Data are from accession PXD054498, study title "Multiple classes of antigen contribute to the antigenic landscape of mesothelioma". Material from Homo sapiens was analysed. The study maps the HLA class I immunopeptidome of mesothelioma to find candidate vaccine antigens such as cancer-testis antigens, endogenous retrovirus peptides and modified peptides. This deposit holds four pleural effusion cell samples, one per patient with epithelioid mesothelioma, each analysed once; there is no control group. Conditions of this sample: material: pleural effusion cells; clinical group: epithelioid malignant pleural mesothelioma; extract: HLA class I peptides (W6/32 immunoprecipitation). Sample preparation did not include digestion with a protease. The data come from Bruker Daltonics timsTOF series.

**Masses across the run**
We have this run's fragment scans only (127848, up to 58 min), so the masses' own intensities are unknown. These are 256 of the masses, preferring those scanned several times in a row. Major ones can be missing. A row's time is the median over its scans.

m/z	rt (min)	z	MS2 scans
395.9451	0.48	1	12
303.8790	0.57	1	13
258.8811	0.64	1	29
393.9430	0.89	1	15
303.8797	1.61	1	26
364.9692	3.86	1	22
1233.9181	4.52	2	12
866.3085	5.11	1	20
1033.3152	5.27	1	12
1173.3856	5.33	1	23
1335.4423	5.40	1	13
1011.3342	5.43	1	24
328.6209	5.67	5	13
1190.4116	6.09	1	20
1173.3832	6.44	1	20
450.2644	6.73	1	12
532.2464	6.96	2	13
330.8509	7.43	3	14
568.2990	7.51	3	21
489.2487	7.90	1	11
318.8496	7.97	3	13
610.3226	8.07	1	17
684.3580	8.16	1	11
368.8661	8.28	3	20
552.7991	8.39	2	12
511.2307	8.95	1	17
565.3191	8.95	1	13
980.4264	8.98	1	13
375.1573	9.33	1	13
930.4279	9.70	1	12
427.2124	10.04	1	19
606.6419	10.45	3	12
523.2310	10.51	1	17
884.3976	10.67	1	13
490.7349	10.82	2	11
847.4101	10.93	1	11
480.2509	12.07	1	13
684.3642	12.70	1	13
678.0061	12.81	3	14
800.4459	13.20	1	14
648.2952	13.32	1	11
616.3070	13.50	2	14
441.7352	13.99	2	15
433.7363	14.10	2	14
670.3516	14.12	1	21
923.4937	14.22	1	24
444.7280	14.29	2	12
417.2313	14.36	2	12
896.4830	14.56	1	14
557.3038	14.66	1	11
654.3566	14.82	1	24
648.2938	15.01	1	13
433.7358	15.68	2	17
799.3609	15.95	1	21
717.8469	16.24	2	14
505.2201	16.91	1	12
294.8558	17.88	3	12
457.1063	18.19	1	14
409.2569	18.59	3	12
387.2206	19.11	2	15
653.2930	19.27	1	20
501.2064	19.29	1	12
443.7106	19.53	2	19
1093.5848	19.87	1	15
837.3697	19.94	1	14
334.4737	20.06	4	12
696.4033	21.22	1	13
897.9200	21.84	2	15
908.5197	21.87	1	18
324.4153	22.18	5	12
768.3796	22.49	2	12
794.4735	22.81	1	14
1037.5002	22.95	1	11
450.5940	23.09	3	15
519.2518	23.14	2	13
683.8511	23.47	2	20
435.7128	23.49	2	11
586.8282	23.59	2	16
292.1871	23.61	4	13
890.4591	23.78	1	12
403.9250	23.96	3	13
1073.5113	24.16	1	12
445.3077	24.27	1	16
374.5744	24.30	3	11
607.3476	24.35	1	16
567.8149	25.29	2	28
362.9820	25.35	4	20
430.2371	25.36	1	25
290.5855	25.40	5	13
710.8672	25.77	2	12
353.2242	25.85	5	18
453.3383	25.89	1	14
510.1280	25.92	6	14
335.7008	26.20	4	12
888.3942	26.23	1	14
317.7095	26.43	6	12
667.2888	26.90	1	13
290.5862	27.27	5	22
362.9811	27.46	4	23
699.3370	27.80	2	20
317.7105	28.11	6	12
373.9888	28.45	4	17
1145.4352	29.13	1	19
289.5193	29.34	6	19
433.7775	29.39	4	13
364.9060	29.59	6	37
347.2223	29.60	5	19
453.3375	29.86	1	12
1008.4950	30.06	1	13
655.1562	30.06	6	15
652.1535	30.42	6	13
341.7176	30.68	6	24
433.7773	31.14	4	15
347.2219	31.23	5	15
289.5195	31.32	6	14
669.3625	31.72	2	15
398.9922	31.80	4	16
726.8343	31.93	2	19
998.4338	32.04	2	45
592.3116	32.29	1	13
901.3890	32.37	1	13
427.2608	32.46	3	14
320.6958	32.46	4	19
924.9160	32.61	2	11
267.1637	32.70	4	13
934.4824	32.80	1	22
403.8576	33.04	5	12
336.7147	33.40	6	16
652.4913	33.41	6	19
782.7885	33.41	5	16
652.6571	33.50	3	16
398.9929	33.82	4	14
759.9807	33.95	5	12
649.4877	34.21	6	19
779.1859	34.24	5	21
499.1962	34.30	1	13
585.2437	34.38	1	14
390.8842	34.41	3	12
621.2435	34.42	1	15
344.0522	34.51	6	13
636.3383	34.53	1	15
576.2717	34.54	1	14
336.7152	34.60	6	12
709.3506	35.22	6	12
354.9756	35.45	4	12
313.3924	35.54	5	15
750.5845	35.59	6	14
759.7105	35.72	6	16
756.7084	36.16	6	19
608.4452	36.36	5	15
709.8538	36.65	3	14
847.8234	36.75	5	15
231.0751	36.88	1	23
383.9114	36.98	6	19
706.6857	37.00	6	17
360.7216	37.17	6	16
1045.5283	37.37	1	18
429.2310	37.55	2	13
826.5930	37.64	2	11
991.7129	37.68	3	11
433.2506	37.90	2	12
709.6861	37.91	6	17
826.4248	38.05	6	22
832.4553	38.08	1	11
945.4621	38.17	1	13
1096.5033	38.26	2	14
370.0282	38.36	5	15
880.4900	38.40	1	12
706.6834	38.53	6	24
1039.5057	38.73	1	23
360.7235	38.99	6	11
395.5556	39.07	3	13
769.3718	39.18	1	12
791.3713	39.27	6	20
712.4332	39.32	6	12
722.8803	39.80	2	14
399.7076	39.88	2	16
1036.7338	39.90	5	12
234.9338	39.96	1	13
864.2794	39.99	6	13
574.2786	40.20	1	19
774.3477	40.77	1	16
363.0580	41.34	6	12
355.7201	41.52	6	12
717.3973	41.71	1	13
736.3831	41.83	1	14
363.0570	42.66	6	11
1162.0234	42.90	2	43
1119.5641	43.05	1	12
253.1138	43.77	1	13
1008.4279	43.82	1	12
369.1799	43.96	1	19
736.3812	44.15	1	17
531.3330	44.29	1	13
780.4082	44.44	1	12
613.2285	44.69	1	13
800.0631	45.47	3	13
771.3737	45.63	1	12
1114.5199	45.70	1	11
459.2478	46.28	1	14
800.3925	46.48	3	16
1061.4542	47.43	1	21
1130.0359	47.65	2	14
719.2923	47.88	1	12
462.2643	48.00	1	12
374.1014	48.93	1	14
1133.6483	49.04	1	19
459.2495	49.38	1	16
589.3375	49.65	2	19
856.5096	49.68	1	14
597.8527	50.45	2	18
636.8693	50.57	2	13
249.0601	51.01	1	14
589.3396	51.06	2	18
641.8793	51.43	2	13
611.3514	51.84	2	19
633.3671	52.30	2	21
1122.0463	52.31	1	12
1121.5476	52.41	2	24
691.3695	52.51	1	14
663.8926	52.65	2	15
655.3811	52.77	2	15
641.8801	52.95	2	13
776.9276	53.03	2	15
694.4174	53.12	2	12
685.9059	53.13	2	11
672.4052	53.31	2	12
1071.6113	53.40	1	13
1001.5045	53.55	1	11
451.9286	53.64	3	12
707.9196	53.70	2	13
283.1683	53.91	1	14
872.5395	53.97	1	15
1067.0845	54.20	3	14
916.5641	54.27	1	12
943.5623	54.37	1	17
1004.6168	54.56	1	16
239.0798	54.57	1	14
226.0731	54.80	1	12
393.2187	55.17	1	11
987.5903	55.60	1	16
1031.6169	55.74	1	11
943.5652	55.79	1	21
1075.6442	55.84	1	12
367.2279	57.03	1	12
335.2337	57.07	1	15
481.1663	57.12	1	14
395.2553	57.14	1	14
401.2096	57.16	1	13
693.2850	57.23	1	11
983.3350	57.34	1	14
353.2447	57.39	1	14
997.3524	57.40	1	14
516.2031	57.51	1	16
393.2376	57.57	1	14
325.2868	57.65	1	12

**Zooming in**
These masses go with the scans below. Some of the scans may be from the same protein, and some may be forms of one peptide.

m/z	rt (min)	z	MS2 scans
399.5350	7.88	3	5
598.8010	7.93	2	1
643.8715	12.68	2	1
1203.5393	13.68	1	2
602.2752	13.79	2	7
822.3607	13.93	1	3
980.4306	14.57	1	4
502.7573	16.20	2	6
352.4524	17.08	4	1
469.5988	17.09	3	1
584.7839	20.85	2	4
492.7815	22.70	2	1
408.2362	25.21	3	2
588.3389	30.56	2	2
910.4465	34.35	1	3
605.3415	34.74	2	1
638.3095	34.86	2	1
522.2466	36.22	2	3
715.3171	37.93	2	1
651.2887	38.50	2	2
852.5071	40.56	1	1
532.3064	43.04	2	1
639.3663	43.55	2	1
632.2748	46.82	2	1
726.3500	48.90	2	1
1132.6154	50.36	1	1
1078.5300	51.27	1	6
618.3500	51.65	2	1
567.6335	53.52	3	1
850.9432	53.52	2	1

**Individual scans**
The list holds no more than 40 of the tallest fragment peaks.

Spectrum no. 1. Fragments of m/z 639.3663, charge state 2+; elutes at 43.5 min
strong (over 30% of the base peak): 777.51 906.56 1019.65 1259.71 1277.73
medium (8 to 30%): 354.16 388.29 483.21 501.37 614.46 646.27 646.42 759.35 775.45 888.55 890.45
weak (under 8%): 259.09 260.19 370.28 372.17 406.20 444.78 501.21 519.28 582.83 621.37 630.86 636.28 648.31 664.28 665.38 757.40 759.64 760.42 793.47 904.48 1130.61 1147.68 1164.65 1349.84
Best candidate: EEIEYLLKKL
Estimated probability: 0.99
Also possible: none found
Ion assignments: 259.09 = b2 | 260.19 = y2 | 354.16 = b3-H2O | 370.28 = y3-H2O | 372.17 = b3 | 388.29 = y3 | 406.20 = internal IEY | 444.78 = y7-H2O^2+ | 483.21 = b4-H2O | 501.21 = b4 | 501.37 = y4 | 519.28 = internal IEYL | 614.46 = y5 | 630.86 = parent-NH3^2+ | 636.28 = a5 | 646.27 = b5-H2O | 664.28 = b5 | 759.35 = b6-H2O | 777.51 = y6 | 888.55 = y7-H2O | 890.45 = b7 | 906.56 = y7 | 1019.65 = y8 | 1277.73 = parent

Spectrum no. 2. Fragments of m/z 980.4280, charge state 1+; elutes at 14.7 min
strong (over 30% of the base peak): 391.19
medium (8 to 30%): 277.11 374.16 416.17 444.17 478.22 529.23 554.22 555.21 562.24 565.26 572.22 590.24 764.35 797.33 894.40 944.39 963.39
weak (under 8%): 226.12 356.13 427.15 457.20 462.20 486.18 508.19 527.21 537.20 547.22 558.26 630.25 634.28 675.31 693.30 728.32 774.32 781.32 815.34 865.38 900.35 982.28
Best candidate: SEAQSSPQF
Estimated probability: 0.99
Also possible: none found
Ion assignments: 226.12 = internal PQ | 374.16 = internal AQSS | 391.19 = y3 | 416.17 = b4 | 478.22 = y4 | 486.18 = b5-NH3 | 562.24 = a6 | 565.26 = y5 | 572.22 = b6-H2O | 590.24 = b6 | 675.31 = y6-H2O | 693.30 = y6 | 764.35 = y7 | 797.33 = b8-H2O | 815.34 = b8 | 963.39 = parent-NH3

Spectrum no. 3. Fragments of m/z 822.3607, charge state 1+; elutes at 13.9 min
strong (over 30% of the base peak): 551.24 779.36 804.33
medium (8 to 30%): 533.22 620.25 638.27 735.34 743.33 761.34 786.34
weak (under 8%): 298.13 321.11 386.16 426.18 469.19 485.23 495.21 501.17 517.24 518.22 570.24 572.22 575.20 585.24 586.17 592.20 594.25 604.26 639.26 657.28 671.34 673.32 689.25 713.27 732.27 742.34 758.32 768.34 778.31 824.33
Best candidate: SPSPGSGSF
Estimated probability: 0.99
Also possible: none found
Ion assignments: 386.16 = internal PGSGS | 495.21 = b6-H2O | 551.24 = y6 | 570.24 = b7 | 638.27 = y7 | 639.26 = b8-H2O | 657.28 = b8

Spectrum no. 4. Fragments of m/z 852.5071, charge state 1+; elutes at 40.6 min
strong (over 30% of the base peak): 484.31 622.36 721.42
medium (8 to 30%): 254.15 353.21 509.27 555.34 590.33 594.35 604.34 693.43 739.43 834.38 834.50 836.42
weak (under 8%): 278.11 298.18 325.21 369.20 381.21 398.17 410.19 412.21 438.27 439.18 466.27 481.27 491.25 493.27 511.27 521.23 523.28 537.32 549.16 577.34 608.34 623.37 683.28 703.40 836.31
Best candidate: LPSAPGVVL
Estimated probability: 0.98
Also possible: none found
Ion assignments: 254.15 = internal PGV | 298.18 = b3 | 353.21 = internal PGVV | 369.20 = b4 | 438.27 = a5 | 466.27 = b5 | 484.31 = y5 | 509.27 = internal PSAPGV | 523.28 = b6 | 555.34 = y6 | 594.35 = a7 | 604.34 = b7-H2O | 622.36 = b7 | 623.37 = b7 isotope | 693.43 = a8 | 703.40 = b8-H2O | 721.42 = b8 | 739.43 = y8 | 834.50 = parent-H2O

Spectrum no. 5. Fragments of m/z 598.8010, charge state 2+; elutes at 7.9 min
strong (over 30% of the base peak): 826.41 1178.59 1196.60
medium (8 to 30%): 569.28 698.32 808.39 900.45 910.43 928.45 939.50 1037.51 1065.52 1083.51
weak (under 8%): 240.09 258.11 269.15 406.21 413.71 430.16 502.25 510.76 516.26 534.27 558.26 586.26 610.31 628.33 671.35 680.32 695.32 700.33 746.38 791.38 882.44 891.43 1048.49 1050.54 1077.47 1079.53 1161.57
Best candidate: EQIKEYHHL
Estimated probability: 0.99
Also possible: none found
Ion assignments: 240.09 = b2-H2O | 258.11 = b2 | 269.15 = y2 | 406.21 = y3 | 413.71 = y6^2+ | 430.16 = internal EYH | 534.27 = y8^2+ | 558.26 = internal KEYH | 569.28 = y4 | 610.31 = b5-H2O | 628.33 = b5 | 680.32 = y5-H2O | 698.32 = y5 | 791.38 = b6 | 808.39 = y6-H2O | 826.41 = y6 | 900.45 = a7 | 910.43 = b7-H2O | 928.45 = b7 | 939.50 = y7 | 1037.51 = a8 | 1048.49 = b8-NH3 | 1050.54 = y8-NH3 | 1065.52 = b8 | 1196.60 = parent

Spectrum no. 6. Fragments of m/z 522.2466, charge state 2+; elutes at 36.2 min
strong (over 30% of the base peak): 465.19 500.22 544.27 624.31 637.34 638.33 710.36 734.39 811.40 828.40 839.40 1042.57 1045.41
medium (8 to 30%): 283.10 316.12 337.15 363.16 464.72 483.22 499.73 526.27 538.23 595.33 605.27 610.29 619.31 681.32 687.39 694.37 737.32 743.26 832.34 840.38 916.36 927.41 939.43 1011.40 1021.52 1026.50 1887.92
Best candidate: SQFHPLEW
Estimated probability: 0.99
Also possible: none found
Ion assignments: 363.16 = b3 | 500.22 = b4 | 526.27 = y4-H2O | 544.27 = y4 | 710.36 = b6 | 811.40 = a7 | 828.40 = y6 | 839.40 = b7 | 939.43 = y7-NH3

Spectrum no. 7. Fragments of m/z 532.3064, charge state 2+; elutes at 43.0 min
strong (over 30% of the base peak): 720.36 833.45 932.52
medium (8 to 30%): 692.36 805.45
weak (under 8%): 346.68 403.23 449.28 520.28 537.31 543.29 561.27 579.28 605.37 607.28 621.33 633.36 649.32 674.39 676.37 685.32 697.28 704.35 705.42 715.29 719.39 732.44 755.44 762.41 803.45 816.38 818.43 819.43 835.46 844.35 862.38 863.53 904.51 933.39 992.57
Best candidate: AESRYLLVL
Estimated probability: 0.99
Also possible: none found
Ion assignments: 520.28 = internal SRYL | 579.28 = a5 | 607.28 = b5 | 692.36 = a6 | 720.36 = b6 | 805.45 = a7 | 833.45 = b7 | 863.53 = y7 | 904.51 = a8 | 932.52 = b8 | 992.57 = y8

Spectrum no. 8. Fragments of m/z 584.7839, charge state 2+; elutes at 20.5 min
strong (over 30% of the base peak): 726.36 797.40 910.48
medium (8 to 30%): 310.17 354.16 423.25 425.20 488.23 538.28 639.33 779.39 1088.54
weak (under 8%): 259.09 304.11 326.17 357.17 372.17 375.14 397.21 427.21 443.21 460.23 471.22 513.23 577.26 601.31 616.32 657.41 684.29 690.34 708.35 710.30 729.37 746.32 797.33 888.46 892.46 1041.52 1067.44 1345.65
Best candidate: EEIASTDLKY
Estimated probability: 0.99
Also possible: none found
Ion assignments: 259.09 = b2 | 304.11 = internal STD | 310.17 = y2 | 354.16 = b3-H2O | 372.17 = b3 | 375.14 = internal ASTD | 423.25 = y3 | 425.20 = b4-H2O | 443.21 = b4 | 538.28 = y4 | 639.33 = y5 | 708.35 = y6-H2O | 726.36 = y6 | 746.32 = b7 | 779.39 = y7-H2O | 797.40 = y7 | 892.46 = y8-H2O | 910.48 = y8

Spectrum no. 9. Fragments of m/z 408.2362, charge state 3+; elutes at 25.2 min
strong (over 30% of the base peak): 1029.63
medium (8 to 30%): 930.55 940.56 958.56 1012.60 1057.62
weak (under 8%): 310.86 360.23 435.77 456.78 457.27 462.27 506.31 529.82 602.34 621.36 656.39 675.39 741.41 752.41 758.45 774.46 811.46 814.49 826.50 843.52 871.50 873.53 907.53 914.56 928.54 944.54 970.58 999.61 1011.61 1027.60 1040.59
Best candidate: RVSKMRLSVF
Estimated probability: 0.99
Also possible: none found
Ion assignments: 602.34 = b5 | 621.36 = y5 | 741.41 = b6-NH3 | 752.41 = y6 | 758.45 = b6 | 843.52 = a7 | 871.50 = b7 | 930.55 = a8 | 940.56 = b8-H2O | 958.56 = b8 | 1029.63 = a9 | 1040.59 = b9-NH3 | 1057.62 = b9

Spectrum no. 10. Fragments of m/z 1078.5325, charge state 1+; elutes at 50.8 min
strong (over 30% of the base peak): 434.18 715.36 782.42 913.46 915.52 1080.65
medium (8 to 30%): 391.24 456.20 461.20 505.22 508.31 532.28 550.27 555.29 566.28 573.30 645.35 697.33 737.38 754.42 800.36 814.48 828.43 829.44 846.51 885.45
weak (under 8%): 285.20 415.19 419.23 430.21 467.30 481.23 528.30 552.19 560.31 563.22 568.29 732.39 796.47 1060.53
Best candidate: SYLPLAHMF
Estimated probability: 0.99
Also possible: none found
Ion assignments: 419.23 = internal PLAH | 434.18 = y3 | 505.22 = y4 | 550.27 = internal PLAHM | 645.35 = b6 | 715.36 = y6 | 754.42 = a7 | 782.42 = b7 | 828.43 = y7 | 885.45 = a8 | 913.46 = b8 | 1060.53 = parent-H2O

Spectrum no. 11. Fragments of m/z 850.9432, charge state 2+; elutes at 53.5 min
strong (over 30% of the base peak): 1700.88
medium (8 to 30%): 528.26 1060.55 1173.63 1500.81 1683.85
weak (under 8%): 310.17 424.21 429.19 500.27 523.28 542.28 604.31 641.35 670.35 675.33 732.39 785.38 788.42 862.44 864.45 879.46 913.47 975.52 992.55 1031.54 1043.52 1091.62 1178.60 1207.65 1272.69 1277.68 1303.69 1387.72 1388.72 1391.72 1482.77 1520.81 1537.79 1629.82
Best candidate: AEIDVIFKDFVNKY
Estimated probability: 0.99
Also possible: none found
Ion assignments: 310.17 = y2 | 424.21 = y3 | 429.19 = b4 | 500.27 = a5 | 523.28 = y4 | 528.26 = b5 | 641.35 = b6 | 670.35 = y5 | 785.38 = y6 | 788.42 = b7 | 913.47 = y7 | 1031.54 = b9 | 1043.52 = y8-NH3 | 1060.55 = y8 | 1173.63 = y9 | 1178.60 = b10 | 1272.69 = y10 | 1277.68 = b11 | 1387.72 = y11 | 1388.72 = y11 isotope | 1391.72 = b12 | 1482.77 = y12-H2O | 1500.81 = y12 | 1629.82 = y13 | 1700.88 = parent

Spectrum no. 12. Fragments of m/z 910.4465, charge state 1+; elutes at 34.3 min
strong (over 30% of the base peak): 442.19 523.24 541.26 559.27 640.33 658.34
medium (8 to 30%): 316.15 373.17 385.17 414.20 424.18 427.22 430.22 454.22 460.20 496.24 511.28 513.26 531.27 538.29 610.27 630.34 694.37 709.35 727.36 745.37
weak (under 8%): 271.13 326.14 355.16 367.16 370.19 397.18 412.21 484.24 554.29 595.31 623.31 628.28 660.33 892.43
Best candidate: SEVGSVVSF
Estimated probability: 0.99
Also possible: none found
Ion assignments: 316.15 = b3 | 355.16 = b4-H2O | 373.17 = b4 | 442.19 = b5-H2O | 460.20 = b5 | 531.27 = a6 | 538.29 = y5 | 541.26 = b6-H2O | 559.27 = b6 | 595.31 = y6 | 630.34 = a7 | 640.33 = b7-H2O | 658.34 = b7 | 694.37 = y7 | 727.36 = b8-H2O | 745.37 = b8 | 892.43 = parent-H2O

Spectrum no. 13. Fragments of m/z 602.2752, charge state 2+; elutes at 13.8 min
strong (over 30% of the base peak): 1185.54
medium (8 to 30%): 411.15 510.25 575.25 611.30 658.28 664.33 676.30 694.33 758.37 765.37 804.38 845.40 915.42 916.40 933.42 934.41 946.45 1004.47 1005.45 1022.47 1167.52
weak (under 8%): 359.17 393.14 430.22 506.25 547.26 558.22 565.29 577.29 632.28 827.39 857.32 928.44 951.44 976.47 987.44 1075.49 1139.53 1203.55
Best candidate: QETSFTKEAY
Estimated probability: 0.99
Also possible: none found
Ion assignments: 430.22 = internal TKEA | 506.25 = internal FTKE | 510.25 = y4 | 611.30 = y5 | 676.30 = b6-H2O | 758.37 = y6 | 804.38 = b7-H2O | 827.39 = y7-H2O | 845.40 = y7 | 928.44 = y8-H2O | 933.42 = b8-H2O | 934.41 = b8-NH3 | 946.45 = y8 | 951.44 = b8 | 1004.47 = b9-H2O | 1005.45 = b9-NH3 | 1022.47 = b9 | 1075.49 = y9 | 1203.55 = parent

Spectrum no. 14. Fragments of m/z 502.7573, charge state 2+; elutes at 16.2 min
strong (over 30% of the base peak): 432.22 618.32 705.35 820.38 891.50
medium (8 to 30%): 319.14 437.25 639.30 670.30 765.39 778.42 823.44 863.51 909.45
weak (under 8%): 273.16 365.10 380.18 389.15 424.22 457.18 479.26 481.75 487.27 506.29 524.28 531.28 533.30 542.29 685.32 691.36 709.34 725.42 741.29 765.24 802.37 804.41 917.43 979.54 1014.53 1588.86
Best candidate: unknown
Some peaks fit a peptide that may have been co-isolated: GEDSSVIHY, 2+, precursor 503.72. Ions: 319.14 = y2 | 432.22 = y3 | 531.28 = y4 | 618.32 = y5 | 705.35 = y6 | 820.38 = y7

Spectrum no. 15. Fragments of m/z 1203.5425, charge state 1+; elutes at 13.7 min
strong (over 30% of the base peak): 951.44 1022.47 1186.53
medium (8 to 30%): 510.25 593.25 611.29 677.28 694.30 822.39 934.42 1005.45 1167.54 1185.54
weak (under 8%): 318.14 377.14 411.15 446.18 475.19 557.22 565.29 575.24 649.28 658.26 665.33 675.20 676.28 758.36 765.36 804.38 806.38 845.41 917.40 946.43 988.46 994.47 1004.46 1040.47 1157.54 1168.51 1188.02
The same neutral mass as scan 13, in a different charge state and at about the same time. Recurring here: scan 13's b8, b9, y4, y5, y6, y7 and y8.
Best candidate: QETSFTKEAY
Estimated probability: 0.99
Also possible: none found
Ion assignments: 446.18 = b4 | 510.25 = y4 | 575.24 = b5-H2O | 593.25 = b5 | 611.29 = y5 | 676.28 = b6-H2O | 677.28 = b6-NH3 | 694.30 = b6 | 758.36 = y6 | 804.38 = b7-H2O | 822.39 = b7 | 845.41 = y7 | 934.42 = b8-NH3 | 946.43 = y8 | 951.44 = b8 | 994.47 = a9 | 1004.46 = b9-H2O | 1005.45 = b9-NH3 | 1022.47 = b9 | 1185.54 = parent-H2O | 1186.53 = parent-NH3

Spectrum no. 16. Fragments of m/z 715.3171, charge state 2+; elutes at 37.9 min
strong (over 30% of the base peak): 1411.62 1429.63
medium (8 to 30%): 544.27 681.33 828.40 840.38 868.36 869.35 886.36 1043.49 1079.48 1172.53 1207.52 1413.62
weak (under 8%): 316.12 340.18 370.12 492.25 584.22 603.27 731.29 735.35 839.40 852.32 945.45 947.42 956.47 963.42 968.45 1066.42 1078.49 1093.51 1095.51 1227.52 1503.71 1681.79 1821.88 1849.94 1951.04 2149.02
Compared with scan 6, the neutral mass is about 386.14 Da heavier. The peaks in common include that scan's y4 and y6. Moved by the same mass: scan 6's b4 to 886.36 (b7 here).
Best candidate: QEESQFHPLEW
Estimated probability: 0.99
Also possible: none found
Ion assignments: 316.12 = y2-H2O | 340.18 = internal PLE | 370.12 = b3-NH3 | 544.27 = y4 | 681.33 = y5 | 731.29 = b6-H2O | 828.40 = y6 | 868.36 = b7-H2O | 886.36 = b7 | 1043.49 = y8 | 1078.49 = b9-H2O | 1079.48 = b9-NH3 | 1172.53 = y9 | 1207.52 = b10-H2O | 1429.63 = parent

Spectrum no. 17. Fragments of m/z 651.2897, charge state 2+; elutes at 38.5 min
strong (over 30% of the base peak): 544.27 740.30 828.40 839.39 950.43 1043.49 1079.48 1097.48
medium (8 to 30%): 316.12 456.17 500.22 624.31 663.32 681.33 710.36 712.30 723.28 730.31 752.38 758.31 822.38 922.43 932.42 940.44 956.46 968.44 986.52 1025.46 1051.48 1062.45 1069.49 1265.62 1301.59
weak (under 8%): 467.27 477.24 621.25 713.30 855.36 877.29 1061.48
Relative to scan 16, this peptide measures about 128.05 Da lighter. Recurring here: scan 16's y4, y5, y6 and y8. Shifted by that mass: scan 16's b7 to 758.31 (b6 here).
Best candidate: EESQFHPLEW
Estimated probability: 0.99
Also possible: none found
Ion assignments: 316.12 = y2-H2O | 456.17 = b4-H2O | 477.24 = internal HPLE | 500.22 = internal SQFH | 544.27 = y4 | 621.25 = b5 | 663.32 = y5-H2O | 681.33 = y5 | 730.31 = a6 | 740.30 = b6-H2O | 758.31 = b6 | 828.40 = y6 | 855.36 = b7 | 940.44 = a8 | 950.43 = b8-H2O | 956.46 = y7 | 968.44 = b8 | 1043.49 = y8 | 1069.49 = a9 | 1079.48 = b9-H2O | 1097.48 = b9 | 1301.59 = parent

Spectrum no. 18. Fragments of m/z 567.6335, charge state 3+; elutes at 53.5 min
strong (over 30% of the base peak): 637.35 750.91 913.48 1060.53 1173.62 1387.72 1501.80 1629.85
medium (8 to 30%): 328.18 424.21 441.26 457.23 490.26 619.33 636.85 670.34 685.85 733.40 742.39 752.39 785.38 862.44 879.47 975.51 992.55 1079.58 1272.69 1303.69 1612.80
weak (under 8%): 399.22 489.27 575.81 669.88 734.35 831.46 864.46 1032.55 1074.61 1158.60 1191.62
Same neutral mass as scan 11, at another charge and at about the same time. Recurring here: scan 11's y5, y6, y7, y8, y9, y10, y11 and y13.
Best candidate: AEIDVIFKDFVNKY
Estimated probability: 0.99
Also possible: none found
Ion assignments: 328.18 = internal IDV | 424.21 = y3 | 441.26 = internal IDVI | 457.23 = internal EIDV | 490.26 = internal KDFV | 636.85 = y10^2+ | 670.34 = y5 | 685.85 = y11-NH3^2+ | 742.39 = y12-NH3^2+ | 750.91 = y12^2+ | 785.38 = y6 | 913.48 = y7 | 1060.53 = y8 | 1173.62 = y9 | 1272.69 = y10 | 1387.72 = y11 | 1501.80 = b13-H2O | 1612.80 = y13-NH3 | 1629.85 = y13

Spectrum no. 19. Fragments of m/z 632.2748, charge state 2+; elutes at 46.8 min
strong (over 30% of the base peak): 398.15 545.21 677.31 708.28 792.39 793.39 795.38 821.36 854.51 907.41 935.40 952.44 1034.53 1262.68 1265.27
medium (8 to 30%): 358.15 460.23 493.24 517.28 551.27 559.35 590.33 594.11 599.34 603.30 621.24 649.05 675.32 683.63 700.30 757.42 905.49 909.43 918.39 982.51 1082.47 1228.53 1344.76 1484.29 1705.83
Best candidate: MEHFYLNFY
Estimated probability: 0.99
Also possible: none found
Ion assignments: 398.15 = b3 | 545.21 = b4 | 708.28 = b5 | 821.36 = b6 | 907.41 = a7 | 918.39 = b7-NH3 | 935.40 = b7 | 1082.47 = b8

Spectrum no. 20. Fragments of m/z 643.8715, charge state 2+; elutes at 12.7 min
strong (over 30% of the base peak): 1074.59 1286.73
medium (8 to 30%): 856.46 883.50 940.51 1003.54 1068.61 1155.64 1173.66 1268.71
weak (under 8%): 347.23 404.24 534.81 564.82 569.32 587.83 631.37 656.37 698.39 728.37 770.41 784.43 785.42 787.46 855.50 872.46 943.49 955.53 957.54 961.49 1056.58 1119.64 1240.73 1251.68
Best candidate: IVASERAGVGKSL
Estimated probability: 0.99
Also possible: none found
Ion assignments: 347.23 = y3 | 404.24 = y4 | 534.81 = b11^2+ | 569.32 = b12-H2O^2+ | 631.37 = y7 | 656.37 = b6 | 784.43 = b8 | 787.46 = y8 | 855.50 = a9 | 883.50 = b9 | 940.51 = b10 | 1003.54 = y10 | 1056.58 = y11-H2O | 1068.61 = b11 | 1074.59 = y11 | 1155.64 = b12 | 1173.66 = y12 | 1286.73 = parent

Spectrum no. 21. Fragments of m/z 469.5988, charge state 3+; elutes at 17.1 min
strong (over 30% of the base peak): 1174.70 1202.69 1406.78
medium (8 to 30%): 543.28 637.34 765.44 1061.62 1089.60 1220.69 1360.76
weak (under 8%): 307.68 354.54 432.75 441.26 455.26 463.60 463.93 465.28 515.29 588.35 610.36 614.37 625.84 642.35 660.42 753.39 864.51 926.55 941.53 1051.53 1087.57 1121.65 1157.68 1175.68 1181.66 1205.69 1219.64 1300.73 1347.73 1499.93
Best candidate: REKEVKRYLW
Estimated probability: 0.99
Also possible: none found
Ion assignments: 432.75 = y6^2+ | 455.26 = b7-NH3^2+ | 463.60 = parent-H2O^3+ | 463.93 = parent-NH3^3+ | 515.29 = a4 | 543.28 = b4 | 614.37 = a5 | 625.84 = y9^2+ | 637.34 = y4 | 642.35 = b5 | 765.44 = y5 | 864.51 = y6 | 926.55 = b7 | 1061.62 = a8 | 1089.60 = b8 | 1121.65 = y8 | 1174.70 = a9 | 1175.68 = a9 isotope | 1202.69 = b9 | 1406.78 = parent

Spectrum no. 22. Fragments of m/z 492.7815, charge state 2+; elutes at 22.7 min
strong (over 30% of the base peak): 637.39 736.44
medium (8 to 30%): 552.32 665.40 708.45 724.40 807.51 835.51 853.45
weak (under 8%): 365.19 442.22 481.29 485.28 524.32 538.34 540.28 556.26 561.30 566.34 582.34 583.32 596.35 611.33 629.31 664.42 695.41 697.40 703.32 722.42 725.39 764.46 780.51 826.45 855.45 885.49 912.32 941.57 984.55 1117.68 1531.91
Best candidate: VPRQALAVM
Estimated probability: 0.99
Also possible: none found
Ion assignments: 481.29 = b4 | 524.32 = a5 | 552.32 = b5 | 566.34 = internal PRQAL | 665.40 = b6 | 708.45 = a7 | 736.44 = b7 | 807.51 = a8 | 835.51 = b8 | 885.49 = y8 | 984.55 = parent

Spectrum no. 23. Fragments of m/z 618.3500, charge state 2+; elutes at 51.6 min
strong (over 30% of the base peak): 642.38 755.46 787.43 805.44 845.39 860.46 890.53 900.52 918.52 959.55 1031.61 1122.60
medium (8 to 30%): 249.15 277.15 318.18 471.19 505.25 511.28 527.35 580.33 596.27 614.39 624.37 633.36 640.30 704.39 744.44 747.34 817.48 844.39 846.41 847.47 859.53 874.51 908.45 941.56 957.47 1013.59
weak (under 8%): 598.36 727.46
Best candidate: LYLDKATLIW
Estimated probability: 0.99
Also possible: none found
Ion assignments: 249.15 = a2 | 277.15 = b2 | 318.18 = y2 | 505.25 = b4 | 633.36 = b5 | 704.39 = b6 | 787.43 = b7-H2O | 805.44 = b7 | 890.53 = a8 | 900.52 = b8-H2O | 918.52 = b8 | 959.55 = y8 | 1013.59 = b9-H2O | 1031.61 = b9 | 1122.60 = y9
Probable second peptide in the scan: IYLPYLHEW, 2+, precursor 617.32. Ions: 471.19 = y3 | 747.34 = y5 | 844.39 = y6 | 957.47 = y7

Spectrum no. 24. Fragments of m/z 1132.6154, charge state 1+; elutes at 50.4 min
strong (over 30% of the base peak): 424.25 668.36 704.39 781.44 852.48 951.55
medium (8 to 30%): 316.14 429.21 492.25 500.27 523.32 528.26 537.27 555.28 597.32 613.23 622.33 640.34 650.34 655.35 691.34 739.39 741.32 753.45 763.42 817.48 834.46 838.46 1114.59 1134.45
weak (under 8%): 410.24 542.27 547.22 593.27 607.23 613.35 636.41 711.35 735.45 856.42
Best candidate: SEVLPAALAVY
Estimated probability: 0.99
Also possible: none found
Ion assignments: 424.25 = internal PAALA | 523.32 = internal PAALAV | 597.32 = b6 | 650.34 = b7-H2O | 668.36 = b7 | 704.39 = y7 | 753.45 = a8 | 781.44 = b8 | 817.48 = y8 | 834.46 = b9-H2O | 852.48 = b9 | 951.55 = b10

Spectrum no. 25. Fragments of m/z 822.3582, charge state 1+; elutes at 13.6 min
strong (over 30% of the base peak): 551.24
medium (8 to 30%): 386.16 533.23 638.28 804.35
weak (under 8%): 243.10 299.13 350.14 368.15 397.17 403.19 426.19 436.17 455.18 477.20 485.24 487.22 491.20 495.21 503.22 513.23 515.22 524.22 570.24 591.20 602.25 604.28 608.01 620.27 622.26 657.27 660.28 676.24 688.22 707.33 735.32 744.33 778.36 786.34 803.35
The same precursor as scan 3 and at about the same time. The peaks in common include scan 3's b7, b8, y6 and y7.
Best candidate: SPSPGSGSF
Estimated probability: 0.99
Also possible: none found
Ion assignments: 299.13 = internal PGSG | 386.16 = internal PGSGS | 397.17 = y4 | 426.19 = b5 | 436.17 = y5-H2O | 495.21 = b6-H2O | 513.23 = b6 | 533.23 = y6-H2O | 551.24 = y6 | 570.24 = b7 | 620.27 = y7-H2O | 638.28 = y7 | 657.27 = b8 | 735.32 = y8 | 804.35 = parent-H2O

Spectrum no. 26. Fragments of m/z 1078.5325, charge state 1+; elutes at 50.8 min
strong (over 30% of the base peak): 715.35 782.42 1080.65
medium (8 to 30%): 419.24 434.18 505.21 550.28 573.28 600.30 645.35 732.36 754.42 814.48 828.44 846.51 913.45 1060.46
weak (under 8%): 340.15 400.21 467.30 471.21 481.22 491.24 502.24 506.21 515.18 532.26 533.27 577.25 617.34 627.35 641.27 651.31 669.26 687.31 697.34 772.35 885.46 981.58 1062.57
Same precursor as scan 10 and at about the same time. Shared peaks include that scan's b6, b7, b8, y3, y4, y6 and y7.
Best candidate: SYLPLAHMF
Estimated probability: 0.99
Also possible: none found
Ion assignments: 340.15 = internal AHM | 419.24 = internal PLAH | 434.18 = y3 | 505.21 = y4 | 550.28 = internal PLAHM | 627.35 = b6-H2O | 645.35 = b6 | 715.35 = y6 | 754.42 = a7 | 782.42 = b7 | 828.44 = y7 | 885.46 = a8 | 913.45 = b8

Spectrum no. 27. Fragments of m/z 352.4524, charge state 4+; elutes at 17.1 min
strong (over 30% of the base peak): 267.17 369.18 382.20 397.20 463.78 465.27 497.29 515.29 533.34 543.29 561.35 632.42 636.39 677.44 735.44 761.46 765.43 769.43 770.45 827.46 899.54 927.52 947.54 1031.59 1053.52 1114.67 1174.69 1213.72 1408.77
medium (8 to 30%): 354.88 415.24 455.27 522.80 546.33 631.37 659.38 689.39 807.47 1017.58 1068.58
Best candidate: REKEVKRYLW
Estimated probability: 0.99
Also possible: none found
Ion assignments: 455.27 = b7-NH3^2+ | 463.78 = b7^2+ | 497.29 = y7^2+ | 515.29 = a4 | 543.29 = b4 | 561.35 = y8^2+ | 765.43 = y5 | 770.45 = b6

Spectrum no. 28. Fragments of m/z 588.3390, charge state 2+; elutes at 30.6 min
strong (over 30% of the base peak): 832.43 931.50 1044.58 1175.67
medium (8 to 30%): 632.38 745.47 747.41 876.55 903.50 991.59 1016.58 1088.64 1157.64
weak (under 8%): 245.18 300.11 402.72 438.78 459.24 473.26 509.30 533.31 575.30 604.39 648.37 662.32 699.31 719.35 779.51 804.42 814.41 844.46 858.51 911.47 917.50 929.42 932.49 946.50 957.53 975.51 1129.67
Best candidate: SPDPHKGLVLL
Estimated probability: 0.99
Also possible: none found
Ion assignments: 245.18 = y2 | 300.11 = b3 | 438.78 = y8^2+ | 533.31 = internal PHKGL | 632.38 = internal PHKGLV | 662.32 = b6 | 719.35 = b7 | 779.51 = y7 | 804.42 = a8 | 814.41 = b8-H2O | 832.43 = b8 | 876.55 = y8 | 903.50 = a9 | 931.50 = b9 | 932.49 = b9 isotope | 991.59 = y9 | 1016.58 = a10 | 1044.58 = b10 | 1088.64 = y10 | 1175.67 = parent

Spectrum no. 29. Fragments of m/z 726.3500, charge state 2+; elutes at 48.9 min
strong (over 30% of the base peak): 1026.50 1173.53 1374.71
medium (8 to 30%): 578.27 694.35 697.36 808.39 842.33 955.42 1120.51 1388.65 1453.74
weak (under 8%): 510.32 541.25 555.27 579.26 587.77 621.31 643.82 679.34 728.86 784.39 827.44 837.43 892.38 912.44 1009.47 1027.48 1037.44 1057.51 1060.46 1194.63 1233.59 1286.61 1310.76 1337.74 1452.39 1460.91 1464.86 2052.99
Best candidate: AFIDLHSAGNM(ox)LF
Estimated probability: 0.99
Also possible: none found
Ion assignments: 578.27 = b11-H2O^2+ | 643.82 = b12^2+ | 679.34 = b6-H2O | 694.35 = parent-CH4SO^2+ | 697.36 = b6 | 784.39 = b7 | 837.43 = b8-H2O | 892.38 = y8 | 912.44 = b9 | 1009.47 = b10-NH3 | 1026.50 = b10 | 1120.51 = y10 | 1173.53 = b11 | 1233.59 = y11 | 1286.61 = b12

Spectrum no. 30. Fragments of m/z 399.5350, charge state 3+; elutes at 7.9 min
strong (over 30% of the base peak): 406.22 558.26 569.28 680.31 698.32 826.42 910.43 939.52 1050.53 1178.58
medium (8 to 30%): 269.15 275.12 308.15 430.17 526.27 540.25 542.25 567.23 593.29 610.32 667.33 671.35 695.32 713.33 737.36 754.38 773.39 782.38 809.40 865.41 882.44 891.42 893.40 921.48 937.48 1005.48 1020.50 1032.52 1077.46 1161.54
Same neutral mass as scan 5, at another charge and at about the same time. Shared peaks include that scan's y2, y3, y4, y5 and y6.
Best candidate: EQIKEYHHL
Estimated probability: 0.99
Also possible: none found
Ion assignments: 269.15 = y2 | 275.12 = internal HH | 406.22 = y3 | 430.17 = internal EYH | 558.26 = internal KEYH | 567.23 = internal EYHH | 569.28 = y4 | 610.32 = b5-H2O | 680.31 = y5-H2O | 698.32 = y5 | 773.39 = b6-H2O | 809.40 = y6-NH3 | 826.42 = y6 | 910.43 = b7-H2O | 921.48 = y7-H2O | 1050.53 = y8-NH3

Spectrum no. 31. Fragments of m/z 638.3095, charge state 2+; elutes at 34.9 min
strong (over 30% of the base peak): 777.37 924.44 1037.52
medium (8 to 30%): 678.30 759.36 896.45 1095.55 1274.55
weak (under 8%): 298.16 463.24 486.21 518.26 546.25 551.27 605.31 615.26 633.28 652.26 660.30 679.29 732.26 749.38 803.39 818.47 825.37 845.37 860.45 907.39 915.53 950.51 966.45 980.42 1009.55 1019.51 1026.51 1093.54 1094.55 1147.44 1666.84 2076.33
Best candidate: KYSPSDVFIGY
Estimated probability: 0.99
Also possible: none found
Ion assignments: 546.25 = b5-NH3 | 678.30 = b6 | 749.38 = a7 | 759.36 = b7-H2O | 777.37 = b7 | 896.45 = a8 | 924.44 = b8 | 966.45 = y9-H2O | 1019.51 = b9-H2O | 1037.52 = b9 | 1094.55 = b10

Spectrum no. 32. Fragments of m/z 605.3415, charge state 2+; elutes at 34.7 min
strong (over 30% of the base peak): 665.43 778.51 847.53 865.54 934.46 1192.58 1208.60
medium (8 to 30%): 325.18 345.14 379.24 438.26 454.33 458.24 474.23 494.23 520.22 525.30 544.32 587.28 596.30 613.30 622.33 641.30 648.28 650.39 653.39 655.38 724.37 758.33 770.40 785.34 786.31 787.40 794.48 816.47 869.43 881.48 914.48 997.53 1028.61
Best candidate: VLKPNIISYY
Estimated probability: 0.99
Also possible: none found
Ion assignments: 325.18 = internal PNI | 345.14 = y2 | 438.26 = internal PNII | 525.30 = internal PNIIS | 665.43 = b6 | 778.51 = b7 | 847.53 = b8-H2O | 865.54 = b8 | 869.43 = y7 | 997.53 = y8 | 1028.61 = b9

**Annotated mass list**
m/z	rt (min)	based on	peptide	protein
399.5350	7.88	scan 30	EQIKEYHHL	RNF213
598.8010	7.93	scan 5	EQIKEYHHL	RNF213
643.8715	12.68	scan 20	IVASERAGVGKSL	RNF213
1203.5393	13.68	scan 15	QETSFTKEAY	TPT1 (or a close relative)
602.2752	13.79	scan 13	QETSFTKEAY	TPT1 (or a close relative)
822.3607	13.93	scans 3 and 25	SPSPGSGSF	SASH3
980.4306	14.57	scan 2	SEAQSSPQF	RNF213
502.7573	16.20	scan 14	no label	-
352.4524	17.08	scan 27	REKEVKRYLW	RNF213
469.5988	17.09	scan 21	REKEVKRYLW	RNF213
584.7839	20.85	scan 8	EEIASTDLKY	IGBP1
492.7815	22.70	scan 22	VPRQALAVM	CORO7
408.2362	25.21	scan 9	RVSKMRLSVF	RNF213
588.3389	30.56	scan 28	SPDPHKGLVLL	CORO7
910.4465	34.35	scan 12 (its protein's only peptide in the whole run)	SEVGSVVSF	CSTF2T (rests on one peptide)
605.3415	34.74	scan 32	VLKPNIISYY	SWAP70
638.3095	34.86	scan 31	KYSPSDVFIGY	RNF213
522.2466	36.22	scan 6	SQFHPLEW	RNF213
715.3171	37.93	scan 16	QEESQFHPLEW	RNF213
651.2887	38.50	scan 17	EESQFHPLEW	RNF213
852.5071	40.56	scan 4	LPSAPGVVL	CORO7
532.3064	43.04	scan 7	AESRYLLVL	RNF213
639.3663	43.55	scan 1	EEIEYLLKKL	SWAP70
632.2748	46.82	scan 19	MEHFYLNFY	RNF213
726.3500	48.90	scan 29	AFIDLHSAGNM(ox)LF	RNF213
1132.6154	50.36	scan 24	SEVLPAALAVY	RNF213
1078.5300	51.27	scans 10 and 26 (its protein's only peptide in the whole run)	SYLPLAHMF	ACSL5 (rests on one peptide)
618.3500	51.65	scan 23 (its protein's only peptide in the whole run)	LYLDKATLIW	NXT2 (rests on one peptide)
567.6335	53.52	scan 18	AEIDVIFKDFVNKY	RNF213
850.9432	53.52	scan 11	AEIDVIFKDFVNKY	RNF213

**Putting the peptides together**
- Scans 1 and 32: 2 peptides of Switch-associated protein 70 (SWAP70, Q9UH65). These scans cover residues 137-146 and 233-242 of its 585 residues.
- Scans 2, 5, 6, 7, 9, 11, 16, 17, 18, 19, 20, 21, 24, 27, 29, 30 and 31: 14 peptides of E3 ubiquitin-protein ligase RNF213 (RNF213, Q63HN8). These scans cover residues 188-196, 582-591, 1301-1314, 1341-1349, 1622-1634, 1696-1704, 1838-1848, 1988-2000, 3037-3045, 3211-3221, 3580-3589 and 3593-3603 of its 5207 residues.
- Scans 4, 22 and 28: 3 peptides of Coronin-7 (CORO7, P57737). These scans cover residues 114-122, 315-323 and 775-785 of its 925 residues.